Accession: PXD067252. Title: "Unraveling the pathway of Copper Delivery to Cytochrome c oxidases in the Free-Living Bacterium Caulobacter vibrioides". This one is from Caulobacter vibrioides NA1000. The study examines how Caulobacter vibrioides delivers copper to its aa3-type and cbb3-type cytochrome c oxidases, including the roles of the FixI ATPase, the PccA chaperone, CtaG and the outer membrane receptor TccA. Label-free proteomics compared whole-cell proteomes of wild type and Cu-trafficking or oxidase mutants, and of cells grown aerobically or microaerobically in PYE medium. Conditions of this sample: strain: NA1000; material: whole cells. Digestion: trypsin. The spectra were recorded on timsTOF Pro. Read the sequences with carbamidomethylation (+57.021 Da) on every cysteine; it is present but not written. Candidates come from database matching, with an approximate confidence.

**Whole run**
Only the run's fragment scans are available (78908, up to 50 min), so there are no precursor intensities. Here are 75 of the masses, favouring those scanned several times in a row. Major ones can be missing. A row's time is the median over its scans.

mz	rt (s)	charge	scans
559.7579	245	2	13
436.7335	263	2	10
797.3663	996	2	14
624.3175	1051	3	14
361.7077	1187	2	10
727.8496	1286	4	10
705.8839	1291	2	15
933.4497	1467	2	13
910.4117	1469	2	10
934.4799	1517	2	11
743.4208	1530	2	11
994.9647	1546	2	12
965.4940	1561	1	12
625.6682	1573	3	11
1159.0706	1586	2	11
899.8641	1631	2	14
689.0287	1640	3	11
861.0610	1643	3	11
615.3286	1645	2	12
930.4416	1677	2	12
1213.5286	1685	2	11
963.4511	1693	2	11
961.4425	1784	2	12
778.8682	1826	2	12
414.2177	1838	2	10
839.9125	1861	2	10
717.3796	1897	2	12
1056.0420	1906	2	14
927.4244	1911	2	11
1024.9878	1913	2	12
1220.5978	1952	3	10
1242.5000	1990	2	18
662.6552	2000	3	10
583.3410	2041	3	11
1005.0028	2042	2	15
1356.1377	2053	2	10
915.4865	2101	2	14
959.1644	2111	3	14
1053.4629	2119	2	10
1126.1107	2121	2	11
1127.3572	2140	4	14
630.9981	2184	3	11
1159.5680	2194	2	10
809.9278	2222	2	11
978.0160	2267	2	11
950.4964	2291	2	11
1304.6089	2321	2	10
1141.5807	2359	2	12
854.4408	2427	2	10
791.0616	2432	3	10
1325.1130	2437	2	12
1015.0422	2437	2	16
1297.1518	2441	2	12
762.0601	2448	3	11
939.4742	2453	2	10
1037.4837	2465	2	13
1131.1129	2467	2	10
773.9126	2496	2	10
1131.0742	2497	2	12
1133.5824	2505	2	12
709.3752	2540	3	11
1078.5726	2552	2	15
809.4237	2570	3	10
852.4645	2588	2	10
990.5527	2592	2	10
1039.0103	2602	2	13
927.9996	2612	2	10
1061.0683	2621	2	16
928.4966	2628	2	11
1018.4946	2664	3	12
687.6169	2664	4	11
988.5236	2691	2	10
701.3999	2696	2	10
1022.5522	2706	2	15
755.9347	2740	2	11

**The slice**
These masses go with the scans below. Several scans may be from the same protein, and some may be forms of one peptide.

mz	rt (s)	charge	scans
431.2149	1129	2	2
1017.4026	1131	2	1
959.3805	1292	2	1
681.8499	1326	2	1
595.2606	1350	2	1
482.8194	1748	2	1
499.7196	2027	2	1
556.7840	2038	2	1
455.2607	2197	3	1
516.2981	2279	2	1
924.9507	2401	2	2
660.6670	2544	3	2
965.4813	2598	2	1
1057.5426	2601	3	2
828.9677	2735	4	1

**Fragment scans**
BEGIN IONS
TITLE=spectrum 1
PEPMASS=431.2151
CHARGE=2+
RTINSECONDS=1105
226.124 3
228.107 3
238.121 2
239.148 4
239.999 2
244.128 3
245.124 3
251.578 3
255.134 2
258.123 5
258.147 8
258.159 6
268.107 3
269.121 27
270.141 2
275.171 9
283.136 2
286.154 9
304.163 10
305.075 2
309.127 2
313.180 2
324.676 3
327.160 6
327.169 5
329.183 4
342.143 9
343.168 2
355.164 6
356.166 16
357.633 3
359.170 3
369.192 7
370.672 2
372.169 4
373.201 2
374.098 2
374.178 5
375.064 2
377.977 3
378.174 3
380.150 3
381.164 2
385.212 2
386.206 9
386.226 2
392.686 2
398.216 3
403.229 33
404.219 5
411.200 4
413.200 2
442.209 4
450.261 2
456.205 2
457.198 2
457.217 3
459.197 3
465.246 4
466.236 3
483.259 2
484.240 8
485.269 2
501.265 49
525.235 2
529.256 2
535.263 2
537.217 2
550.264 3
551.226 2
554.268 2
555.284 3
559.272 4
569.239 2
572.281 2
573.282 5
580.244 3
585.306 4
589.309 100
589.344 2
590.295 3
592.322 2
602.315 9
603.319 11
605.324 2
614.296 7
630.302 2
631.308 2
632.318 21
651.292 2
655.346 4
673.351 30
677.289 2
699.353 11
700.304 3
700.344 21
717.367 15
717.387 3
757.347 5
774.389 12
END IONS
Likeliest peptide: SGQWVER, probability 99%
Annotation: {"y2": 304.163, "y3": 403.229, "y4": 589.309, "y5": 717.367, "y6": 774.389, "b4": 459.197, "y2-H2O": 286.154, "y3-NH3": 386.206, "y4-NH3": 572.281, "y5-H2O": 699.353, "y5-NH3": 700.344, "a3": 245.124, "internal GQW": 372.169}
Likely also present: WATPEQK/2 at m/z 430.22, with b2 258.123, y2 275.171, b3 359.170, y4 501.265, y5 602.315, y6 673.351

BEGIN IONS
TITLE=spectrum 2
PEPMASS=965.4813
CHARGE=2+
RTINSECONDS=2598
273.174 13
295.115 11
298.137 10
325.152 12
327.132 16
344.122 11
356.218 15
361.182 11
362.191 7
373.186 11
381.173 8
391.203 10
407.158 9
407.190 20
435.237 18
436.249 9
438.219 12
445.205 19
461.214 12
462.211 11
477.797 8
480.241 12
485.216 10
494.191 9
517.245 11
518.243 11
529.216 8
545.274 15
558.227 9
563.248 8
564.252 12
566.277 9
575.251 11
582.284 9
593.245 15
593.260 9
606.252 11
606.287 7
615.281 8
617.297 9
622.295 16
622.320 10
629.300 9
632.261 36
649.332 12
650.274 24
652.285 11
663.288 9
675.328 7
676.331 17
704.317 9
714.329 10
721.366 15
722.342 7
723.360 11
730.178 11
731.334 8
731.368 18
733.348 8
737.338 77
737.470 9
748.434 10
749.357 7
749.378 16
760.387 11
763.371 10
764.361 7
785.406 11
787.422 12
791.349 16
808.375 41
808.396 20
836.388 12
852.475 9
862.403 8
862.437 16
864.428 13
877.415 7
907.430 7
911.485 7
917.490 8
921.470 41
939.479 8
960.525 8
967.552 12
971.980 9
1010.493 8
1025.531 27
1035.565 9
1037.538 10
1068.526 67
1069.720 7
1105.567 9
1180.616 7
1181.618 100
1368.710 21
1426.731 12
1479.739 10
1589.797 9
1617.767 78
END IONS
Likeliest peptide: GVGEYGSVIFIAGNMPYR, probability 99%
Annotation: {"y3": 435.237, "y4": 566.277, "y6": 737.338, "y7": 808.375, "y8": 921.470, "y9": 1068.526, "y10": 1181.618, "b6": 563.248, "b7": 650.274, "b8": 749.357, "b9": 862.437, "y5-NH3": 663.288, "y7-NH3": 791.349, "y14-H2O²⁺": 785.406, "b4-H2O": 325.152, "b7-H2O": 632.261, "b8-H2O": 731.334, "internal GEYG": 407.158, "internal YGSV": 407.190}

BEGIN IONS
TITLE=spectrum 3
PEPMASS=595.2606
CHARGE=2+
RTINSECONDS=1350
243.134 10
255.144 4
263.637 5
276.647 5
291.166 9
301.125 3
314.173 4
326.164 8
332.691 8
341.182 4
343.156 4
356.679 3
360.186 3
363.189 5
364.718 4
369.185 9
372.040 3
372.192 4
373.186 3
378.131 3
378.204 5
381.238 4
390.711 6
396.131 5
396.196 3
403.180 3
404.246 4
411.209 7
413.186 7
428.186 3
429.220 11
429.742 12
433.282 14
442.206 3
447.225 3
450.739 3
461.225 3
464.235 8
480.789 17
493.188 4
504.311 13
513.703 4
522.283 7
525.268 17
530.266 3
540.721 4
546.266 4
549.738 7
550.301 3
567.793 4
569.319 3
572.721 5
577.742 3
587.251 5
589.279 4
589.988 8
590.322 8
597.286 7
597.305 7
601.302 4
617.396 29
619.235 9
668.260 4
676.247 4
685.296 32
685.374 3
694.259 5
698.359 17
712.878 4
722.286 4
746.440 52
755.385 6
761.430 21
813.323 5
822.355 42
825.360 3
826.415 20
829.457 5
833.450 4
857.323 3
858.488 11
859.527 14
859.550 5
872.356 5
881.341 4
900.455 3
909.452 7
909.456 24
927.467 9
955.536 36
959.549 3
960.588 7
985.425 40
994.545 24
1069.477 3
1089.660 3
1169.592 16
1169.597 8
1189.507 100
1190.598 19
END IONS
Likeliest peptide: GFYHCFSSGK, probability 99%
Annotation: {"y3": 291.166, "y4": 378.204, "y5": 525.268, "y6": 685.296, "y6²⁺": 343.156, "y7": 822.355, "y8": 985.425, "y4-H2O": 360.186, "y6-NH3": 668.260, "b7-H2O": 881.341, "p": 1189.507}
Likely also present: TGRNPATGATIEIAASKK/3 at m/z 596.00, with b4 429.220, y4 433.282, y6 617.396, b7 698.359, y7 746.440, b8 755.385, b9 826.415, y8 859.527, b10 927.467, b12 1169.592

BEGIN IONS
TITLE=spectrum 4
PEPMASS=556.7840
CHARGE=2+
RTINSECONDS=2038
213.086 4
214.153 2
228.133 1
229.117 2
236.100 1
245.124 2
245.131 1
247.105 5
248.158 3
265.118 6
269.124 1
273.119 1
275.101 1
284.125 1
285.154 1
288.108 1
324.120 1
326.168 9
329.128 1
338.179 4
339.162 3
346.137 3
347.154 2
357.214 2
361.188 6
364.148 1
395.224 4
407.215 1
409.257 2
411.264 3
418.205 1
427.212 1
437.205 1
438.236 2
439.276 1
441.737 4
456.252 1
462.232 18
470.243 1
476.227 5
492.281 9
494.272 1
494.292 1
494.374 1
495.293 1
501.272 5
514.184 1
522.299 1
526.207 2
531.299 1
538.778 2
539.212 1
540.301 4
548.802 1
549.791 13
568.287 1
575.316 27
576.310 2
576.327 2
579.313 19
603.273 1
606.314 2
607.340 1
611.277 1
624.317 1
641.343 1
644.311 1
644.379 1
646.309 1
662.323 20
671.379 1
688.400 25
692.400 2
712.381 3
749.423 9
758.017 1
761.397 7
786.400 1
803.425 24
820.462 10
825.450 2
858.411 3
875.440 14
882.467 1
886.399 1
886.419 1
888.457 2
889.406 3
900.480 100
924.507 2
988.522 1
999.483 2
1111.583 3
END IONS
Likeliest peptide: EYAGLSPFTK, probability 99%
Annotation: {"y2": 248.158, "y3": 395.224, "y4": 492.281, "y5": 579.313, "y6": 692.400, "y7": 749.423, "y8": 820.462, "b3": 364.148, "y8-NH3": 803.425, "b2-H2O": 275.101, "b3-H2O": 346.137, "b6-H2O": 603.273, "a2": 265.118}

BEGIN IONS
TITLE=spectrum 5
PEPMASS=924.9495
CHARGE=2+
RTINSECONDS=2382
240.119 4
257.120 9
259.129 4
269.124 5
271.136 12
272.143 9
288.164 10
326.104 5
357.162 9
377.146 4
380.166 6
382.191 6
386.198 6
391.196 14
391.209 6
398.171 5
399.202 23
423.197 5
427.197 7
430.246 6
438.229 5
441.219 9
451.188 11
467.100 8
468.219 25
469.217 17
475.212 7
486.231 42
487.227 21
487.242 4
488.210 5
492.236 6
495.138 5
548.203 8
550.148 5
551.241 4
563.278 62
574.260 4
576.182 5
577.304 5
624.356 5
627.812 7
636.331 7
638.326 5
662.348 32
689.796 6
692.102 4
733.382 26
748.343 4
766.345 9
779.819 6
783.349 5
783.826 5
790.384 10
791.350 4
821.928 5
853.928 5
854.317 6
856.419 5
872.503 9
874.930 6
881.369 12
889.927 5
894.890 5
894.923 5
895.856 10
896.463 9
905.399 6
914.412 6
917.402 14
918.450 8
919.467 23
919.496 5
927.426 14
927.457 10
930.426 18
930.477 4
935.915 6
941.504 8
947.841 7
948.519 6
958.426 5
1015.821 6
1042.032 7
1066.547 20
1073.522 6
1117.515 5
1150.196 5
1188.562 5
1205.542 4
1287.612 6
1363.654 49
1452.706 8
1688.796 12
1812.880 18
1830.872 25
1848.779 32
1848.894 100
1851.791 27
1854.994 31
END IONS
Likeliest peptide: AAQQSPAEFWAVATSER, probability 99%
Annotation: {"y3": 391.196, "y4": 492.236, "y5": 563.278, "y6": 662.348, "y7": 733.382, "y8": 919.467, "y9": 1066.547, "y12": 1363.654, "b3": 271.136, "b4": 399.202, "b5": 486.231, "b8": 783.349, "b9": 930.426, "y4-NH3": 475.212, "y15-H2O": 1688.796, "b5-H2O": 468.219, "b8-NH3": 766.345, "p": 1848.894}

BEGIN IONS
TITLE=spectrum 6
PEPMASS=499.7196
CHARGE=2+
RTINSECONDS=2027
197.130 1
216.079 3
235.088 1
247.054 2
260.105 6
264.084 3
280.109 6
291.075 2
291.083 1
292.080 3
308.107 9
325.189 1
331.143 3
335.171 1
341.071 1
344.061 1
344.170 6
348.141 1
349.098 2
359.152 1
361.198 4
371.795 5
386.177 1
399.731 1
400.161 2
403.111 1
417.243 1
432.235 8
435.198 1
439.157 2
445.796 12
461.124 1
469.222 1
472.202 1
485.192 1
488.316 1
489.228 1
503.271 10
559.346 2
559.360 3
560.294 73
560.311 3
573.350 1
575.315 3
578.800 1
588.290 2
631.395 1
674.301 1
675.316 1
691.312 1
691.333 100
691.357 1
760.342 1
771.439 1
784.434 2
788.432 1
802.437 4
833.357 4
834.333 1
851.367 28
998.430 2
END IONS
Likeliest peptide: FCMGAAWR, probability 99%
Annotation: {"y2": 361.198, "y3": 432.235, "y4": 503.271, "y5": 560.294, "y6": 691.333, "y7": 851.367, "b2": 308.107, "y2-NH3": 344.170, "y6-NH3": 674.301, "y7-NH3": 834.333, "a2": 280.109, "p": 998.430, "internal MGA": 260.105, "internal CM-CO": 264.084, "internal CM": 292.080, "internal MGAA": 331.143, "internal CMG": 349.098}

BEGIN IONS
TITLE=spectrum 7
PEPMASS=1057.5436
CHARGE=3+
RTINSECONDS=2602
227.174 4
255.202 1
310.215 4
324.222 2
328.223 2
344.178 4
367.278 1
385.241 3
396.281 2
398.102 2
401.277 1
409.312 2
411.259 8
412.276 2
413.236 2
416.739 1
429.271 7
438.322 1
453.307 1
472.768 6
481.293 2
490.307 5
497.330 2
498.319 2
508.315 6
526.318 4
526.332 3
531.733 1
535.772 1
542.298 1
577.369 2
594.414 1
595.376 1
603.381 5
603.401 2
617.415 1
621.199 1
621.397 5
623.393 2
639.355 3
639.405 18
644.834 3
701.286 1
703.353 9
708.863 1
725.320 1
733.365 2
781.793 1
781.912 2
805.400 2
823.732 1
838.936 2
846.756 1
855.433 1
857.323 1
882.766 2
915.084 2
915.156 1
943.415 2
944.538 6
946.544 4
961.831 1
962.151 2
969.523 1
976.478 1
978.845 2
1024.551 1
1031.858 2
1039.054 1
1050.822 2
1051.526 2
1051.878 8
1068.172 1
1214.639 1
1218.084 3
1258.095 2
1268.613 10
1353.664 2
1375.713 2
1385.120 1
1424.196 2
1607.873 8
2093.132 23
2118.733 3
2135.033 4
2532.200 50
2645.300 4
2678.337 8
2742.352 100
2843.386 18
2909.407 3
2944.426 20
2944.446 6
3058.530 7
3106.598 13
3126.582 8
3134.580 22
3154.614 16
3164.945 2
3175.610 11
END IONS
Likeliest peptide: LLTTPLPGQDEDSQLFQDLDLKPM[Oxidation]GGAVR, probability 90%
Annotation: {"y7": 703.353, "y9": 944.538, "y9²⁺": 472.768, "y14²⁺": 781.912, "y19": 2135.033, "y22²⁺": 1218.084, "y23": 2532.200, "y24": 2645.300, "y25": 2742.352, "y26": 2843.386, "y27": 2944.426, "b2": 227.174, "b3": 328.223, "b4": 429.271, "b5": 526.318, "b6": 639.405, "y7-CH4SO": 639.355, "y23-NH3²⁺": 1258.095, "y25-CH4SO": 2678.337, "b3-H2O": 310.215, "b4-H2O": 411.259, "b5-H2O": 508.315, "b6-H2O": 621.397, "a4": 401.277, "p-H2O³⁺": 1051.526, "p-NH3³⁺": 1051.878, "internal LTTP": 413.236}

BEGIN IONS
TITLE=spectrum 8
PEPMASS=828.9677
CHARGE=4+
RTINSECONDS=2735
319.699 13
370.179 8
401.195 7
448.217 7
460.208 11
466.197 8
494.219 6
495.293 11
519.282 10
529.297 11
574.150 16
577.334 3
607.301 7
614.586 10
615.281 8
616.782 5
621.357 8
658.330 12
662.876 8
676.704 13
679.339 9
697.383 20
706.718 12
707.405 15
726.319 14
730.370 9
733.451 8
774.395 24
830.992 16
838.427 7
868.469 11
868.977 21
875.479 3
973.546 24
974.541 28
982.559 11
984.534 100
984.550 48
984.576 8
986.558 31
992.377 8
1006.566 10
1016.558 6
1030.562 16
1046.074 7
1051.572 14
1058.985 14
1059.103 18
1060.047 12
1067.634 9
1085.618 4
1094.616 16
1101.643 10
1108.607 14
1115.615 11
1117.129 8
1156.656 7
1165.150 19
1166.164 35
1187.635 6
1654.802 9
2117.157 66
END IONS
Likeliest peptide: AGLLHQLATLPAHPDSLPINGLVPISGTPLGDK, probability 90%
Annotation: {"y5": 529.297, "y8": 774.395, "y10": 984.534, "b17²⁺": 868.469, "b19²⁺": 973.546, "b20²⁺": 1030.562, "b21": 2117.157, "b22²⁺": 1115.615, "b23²⁺": 1165.150, "internal PINGL": 495.293, "b17²⁺+i": 868.977}

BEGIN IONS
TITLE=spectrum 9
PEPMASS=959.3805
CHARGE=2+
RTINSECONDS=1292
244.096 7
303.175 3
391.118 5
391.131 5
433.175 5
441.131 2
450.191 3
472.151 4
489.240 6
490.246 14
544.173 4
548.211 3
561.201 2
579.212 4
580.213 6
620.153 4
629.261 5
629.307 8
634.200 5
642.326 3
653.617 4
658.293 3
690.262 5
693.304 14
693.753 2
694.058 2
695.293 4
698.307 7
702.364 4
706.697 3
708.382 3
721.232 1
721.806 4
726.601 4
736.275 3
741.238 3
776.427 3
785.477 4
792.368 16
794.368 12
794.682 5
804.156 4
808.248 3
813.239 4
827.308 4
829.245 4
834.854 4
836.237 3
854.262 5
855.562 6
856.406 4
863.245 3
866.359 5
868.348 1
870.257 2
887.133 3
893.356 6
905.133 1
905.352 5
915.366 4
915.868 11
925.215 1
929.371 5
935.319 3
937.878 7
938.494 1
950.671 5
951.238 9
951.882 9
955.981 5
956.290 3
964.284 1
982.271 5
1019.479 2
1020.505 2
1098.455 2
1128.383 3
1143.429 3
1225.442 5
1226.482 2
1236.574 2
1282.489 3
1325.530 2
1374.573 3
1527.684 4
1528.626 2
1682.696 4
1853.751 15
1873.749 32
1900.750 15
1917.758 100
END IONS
Likeliest peptide: DAGM[Oxidation]STCCGGIVGM[Oxidation]GEQR, probability 90%
Annotation: {"y2": 303.175, "y4": 489.240, "y6": 693.304, "y7": 792.368, "y10": 1019.479, "y16²⁺": 866.359, "b3": 244.096, "b4": 391.131, "b6": 579.212, "b9": 956.290, "b12": 1225.442, "b13": 1282.489, "y17-NH3²⁺": 893.356, "b6-H2O": 561.201, "b7-H2O": 721.232, "p": 1917.758}

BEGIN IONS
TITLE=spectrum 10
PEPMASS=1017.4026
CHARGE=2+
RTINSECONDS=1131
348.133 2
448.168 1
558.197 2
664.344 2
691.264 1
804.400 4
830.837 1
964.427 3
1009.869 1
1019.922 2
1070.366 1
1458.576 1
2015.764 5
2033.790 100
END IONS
Likeliest peptide: TGGCAENCGYCSQSAHFK, probability 60%
Annotation: {"y7": 804.400, "y8": 964.427, "y12": 1458.576, "b10": 1070.366, "b6-H2O": 558.197, "p": 2033.790}

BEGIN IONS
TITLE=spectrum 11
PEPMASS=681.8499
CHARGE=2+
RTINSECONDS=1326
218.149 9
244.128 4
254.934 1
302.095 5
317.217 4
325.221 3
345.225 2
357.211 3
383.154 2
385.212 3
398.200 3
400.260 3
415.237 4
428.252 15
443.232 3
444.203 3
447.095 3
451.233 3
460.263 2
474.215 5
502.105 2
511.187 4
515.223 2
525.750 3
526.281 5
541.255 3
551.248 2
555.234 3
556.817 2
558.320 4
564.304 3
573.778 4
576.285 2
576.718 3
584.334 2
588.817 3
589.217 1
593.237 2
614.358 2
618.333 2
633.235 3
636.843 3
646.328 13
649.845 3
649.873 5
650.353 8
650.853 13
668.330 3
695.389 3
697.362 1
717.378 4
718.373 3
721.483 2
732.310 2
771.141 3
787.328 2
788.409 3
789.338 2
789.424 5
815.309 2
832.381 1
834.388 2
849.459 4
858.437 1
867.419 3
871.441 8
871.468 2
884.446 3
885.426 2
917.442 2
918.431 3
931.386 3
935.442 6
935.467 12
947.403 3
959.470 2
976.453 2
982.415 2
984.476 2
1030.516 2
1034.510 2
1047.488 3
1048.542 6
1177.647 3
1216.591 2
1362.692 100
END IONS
Likeliest peptide: ADKLM[Oxidation]AADDVVAK, probability 99%
Annotation: {"y2": 218.149, "y3": 317.217, "y7": 717.378, "y8": 788.409, "y9": 935.442, "y10": 1048.542, "y11²⁺": 588.817, "b4": 428.252, "b6": 646.328, "b8": 832.381, "b9": 947.403, "b9²⁺": 474.215, "b12": 1216.591, "y9-H2O": 917.442, "y9-NH3": 918.431, "y10-H2O": 1030.516, "y11-CH4SO²⁺": 556.817, "b10-NH3²⁺": 515.223, "p": 1362.692, "internal ADD": 302.095, "internal DKL": 357.211}

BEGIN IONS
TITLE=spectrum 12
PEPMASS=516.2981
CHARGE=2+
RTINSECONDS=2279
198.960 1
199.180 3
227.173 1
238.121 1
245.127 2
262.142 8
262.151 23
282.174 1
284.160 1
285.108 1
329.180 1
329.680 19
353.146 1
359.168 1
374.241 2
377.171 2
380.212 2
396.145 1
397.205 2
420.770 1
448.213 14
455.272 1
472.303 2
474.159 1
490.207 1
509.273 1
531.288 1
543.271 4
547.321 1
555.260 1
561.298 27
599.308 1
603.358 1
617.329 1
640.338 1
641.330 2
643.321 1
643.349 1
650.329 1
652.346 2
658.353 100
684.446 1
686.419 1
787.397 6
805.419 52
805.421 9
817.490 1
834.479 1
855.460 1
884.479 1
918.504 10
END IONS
Likeliest peptide: IIFPIADSR, probability 99%
Annotation: {"y2": 262.151, "y3": 377.171, "y4": 448.213, "y5": 561.298, "y6": 658.353, "y6²⁺": 329.680, "y7": 805.421, "y8": 918.504, "b2": 227.173, "b3": 374.241, "y2-NH3": 245.127, "y3-H2O": 359.168, "y6-H2O": 640.338, "y6-NH3": 641.330, "y7-H2O": 787.397, "a2": 199.180, "internal PIAD": 397.205}

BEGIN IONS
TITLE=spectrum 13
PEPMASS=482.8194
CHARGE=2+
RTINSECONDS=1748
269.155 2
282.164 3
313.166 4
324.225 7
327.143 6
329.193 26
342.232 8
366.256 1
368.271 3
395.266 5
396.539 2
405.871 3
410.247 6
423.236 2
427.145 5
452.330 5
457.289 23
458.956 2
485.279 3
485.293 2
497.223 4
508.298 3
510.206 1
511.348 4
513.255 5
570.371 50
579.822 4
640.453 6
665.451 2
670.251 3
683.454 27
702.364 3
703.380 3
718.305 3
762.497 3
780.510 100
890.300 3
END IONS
Likeliest peptide: ALPLLKPGR, probability 99%
Annotation: {"y3": 329.193, "y4": 457.289, "y5": 570.371, "y6": 683.454, "y6²⁺": 342.232, "y7": 780.510, "b4": 395.266, "internal LPL": 324.225}

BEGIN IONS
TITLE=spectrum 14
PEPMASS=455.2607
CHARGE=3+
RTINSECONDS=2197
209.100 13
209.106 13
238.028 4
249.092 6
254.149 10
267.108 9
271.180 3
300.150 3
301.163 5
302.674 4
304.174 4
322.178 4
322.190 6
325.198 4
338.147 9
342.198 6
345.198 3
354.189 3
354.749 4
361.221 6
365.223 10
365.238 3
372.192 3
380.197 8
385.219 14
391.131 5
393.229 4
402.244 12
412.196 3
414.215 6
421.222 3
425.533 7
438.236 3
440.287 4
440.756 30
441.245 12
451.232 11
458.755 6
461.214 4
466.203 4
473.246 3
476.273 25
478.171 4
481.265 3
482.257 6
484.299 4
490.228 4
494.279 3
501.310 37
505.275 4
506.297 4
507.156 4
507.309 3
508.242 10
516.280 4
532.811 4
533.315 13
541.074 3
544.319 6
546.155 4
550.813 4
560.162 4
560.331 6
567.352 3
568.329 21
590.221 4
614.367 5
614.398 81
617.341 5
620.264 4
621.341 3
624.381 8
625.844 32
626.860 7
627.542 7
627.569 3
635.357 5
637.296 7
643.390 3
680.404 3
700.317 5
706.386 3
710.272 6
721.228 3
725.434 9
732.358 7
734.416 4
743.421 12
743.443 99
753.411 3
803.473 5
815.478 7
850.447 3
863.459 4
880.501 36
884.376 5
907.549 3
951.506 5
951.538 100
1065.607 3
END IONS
Likeliest peptide: LDAIAHELVNLR, probability 99%
Annotation: {"y3": 402.244, "y4": 501.310, "y5": 614.398, "y6": 743.443, "y7": 880.501, "y7²⁺": 440.756, "y8": 951.538, "y8²⁺": 476.273, "y9²⁺": 532.811, "y10²⁺": 568.329, "y11²⁺": 625.844, "b3": 300.150, "b6": 621.341, "b8": 863.459, "y2-NH3": 271.180, "y3-NH3": 385.219, "y6-H2O": 725.434, "y11-NH3²⁺": 617.341, "b7-H2O": 732.358, "internal HE": 267.108, "internal IAH": 322.190, "internal AHE": 338.147, "internal LVNL": 440.287, "internal IAHE": 451.232}

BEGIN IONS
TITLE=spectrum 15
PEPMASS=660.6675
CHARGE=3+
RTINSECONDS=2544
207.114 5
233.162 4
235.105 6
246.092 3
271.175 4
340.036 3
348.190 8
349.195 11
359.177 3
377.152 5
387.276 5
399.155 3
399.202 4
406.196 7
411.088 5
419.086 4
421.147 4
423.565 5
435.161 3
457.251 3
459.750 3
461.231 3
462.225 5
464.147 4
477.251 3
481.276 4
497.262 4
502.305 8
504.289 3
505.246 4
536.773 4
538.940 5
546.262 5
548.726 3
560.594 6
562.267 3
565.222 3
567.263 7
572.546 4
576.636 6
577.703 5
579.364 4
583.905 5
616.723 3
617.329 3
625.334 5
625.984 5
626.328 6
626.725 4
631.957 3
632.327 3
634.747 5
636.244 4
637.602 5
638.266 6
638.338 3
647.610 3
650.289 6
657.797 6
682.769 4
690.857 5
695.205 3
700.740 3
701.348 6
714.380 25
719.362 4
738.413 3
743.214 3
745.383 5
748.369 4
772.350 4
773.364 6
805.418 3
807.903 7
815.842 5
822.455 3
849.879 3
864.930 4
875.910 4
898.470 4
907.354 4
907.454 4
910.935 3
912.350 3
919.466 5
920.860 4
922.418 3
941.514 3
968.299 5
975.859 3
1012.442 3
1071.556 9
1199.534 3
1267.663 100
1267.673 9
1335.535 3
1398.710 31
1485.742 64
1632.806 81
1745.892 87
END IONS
Likeliest peptide: SFLFSMPVGGKDPDDVLR, probability 99%
Annotation: {"y3": 387.276, "y4": 502.305, "y5": 617.329, "y6": 714.380, "y10": 1071.556, "y12": 1267.663, "y13": 1398.710, "y14": 1485.742, "y15": 1632.806, "y16": 1745.892, "b2": 235.105, "b3": 348.190, "y2-NH3": 271.175, "y7-H2O²⁺": 406.196, "y12-H2O²⁺": 625.334, "y13-H2O²⁺": 690.857, "y15-H2O²⁺": 807.903, "y16-NH3²⁺": 864.930, "b4-H2O": 477.251, "a2": 207.114}

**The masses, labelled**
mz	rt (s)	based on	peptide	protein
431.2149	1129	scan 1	SGQWVER	DUF2849 domain-containing protein (A0A0H3C8U1)
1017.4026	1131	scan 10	TGGCAENCGYCSQSAHFK (uncertain)	bioB, if the peptide is right
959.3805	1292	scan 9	DAGM[Oxidation]STCCGGIVGM[Oxidation]GEQR	bioB
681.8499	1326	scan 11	ADKLM[Oxidation]AADDVVAK	bioB
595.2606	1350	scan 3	GFYHCFSSGK	dnaG
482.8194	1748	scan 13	ALPLLKPGR	dnaG
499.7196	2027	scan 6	FCMGAAWR	bioB
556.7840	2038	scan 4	EYAGLSPFTK	dnaG
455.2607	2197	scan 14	LDAIAHELVNLR	dnaG
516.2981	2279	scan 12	IIFPIADSR	dnaG
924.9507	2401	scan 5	AAQQSPAEFWAVATSER	Sulfate transport system permease protein CysT (A0A0H3C9Z3)
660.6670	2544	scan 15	SFLFSMPVGGKDPDDVLR	dnaG
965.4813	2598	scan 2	GVGEYGSVIFIAGNMPYR	Sulfate transport system permease protein CysT (A0A0H3C9Z3)
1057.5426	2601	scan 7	LLTTPLPGQDEDSQLFQDLDLKPM[Oxidation]GGAVR	bioB
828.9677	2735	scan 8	AGLLHQLATLPAHPDSLPINGLVPISGTPLGDK	bioB

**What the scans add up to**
- Scans 2 and 5: 2 peptides of Sulfate transport system permease protein CysT (CCNA_01668, A0A0H3C9Z3). These scans cover residues 55-71 and 224-241 of its 290 residues.
- Scans 3, 4, 12, 13, 14 and 15: 6 peptides of DNA primase (dnaG, A0A0H3CCD7). These scans cover residues 33-42, 55-64, 201-209, 328-354 and 513-524 of its 643 residues.
- Scans 6, 7, 8, 9 and 11: 5 peptides of Biotin synthase (bioB, B8H640). These scans cover residues 77-89, 101-108, 187-204, 208-240 and 300-328 of its 341 residues. Scan 10 may belong here too.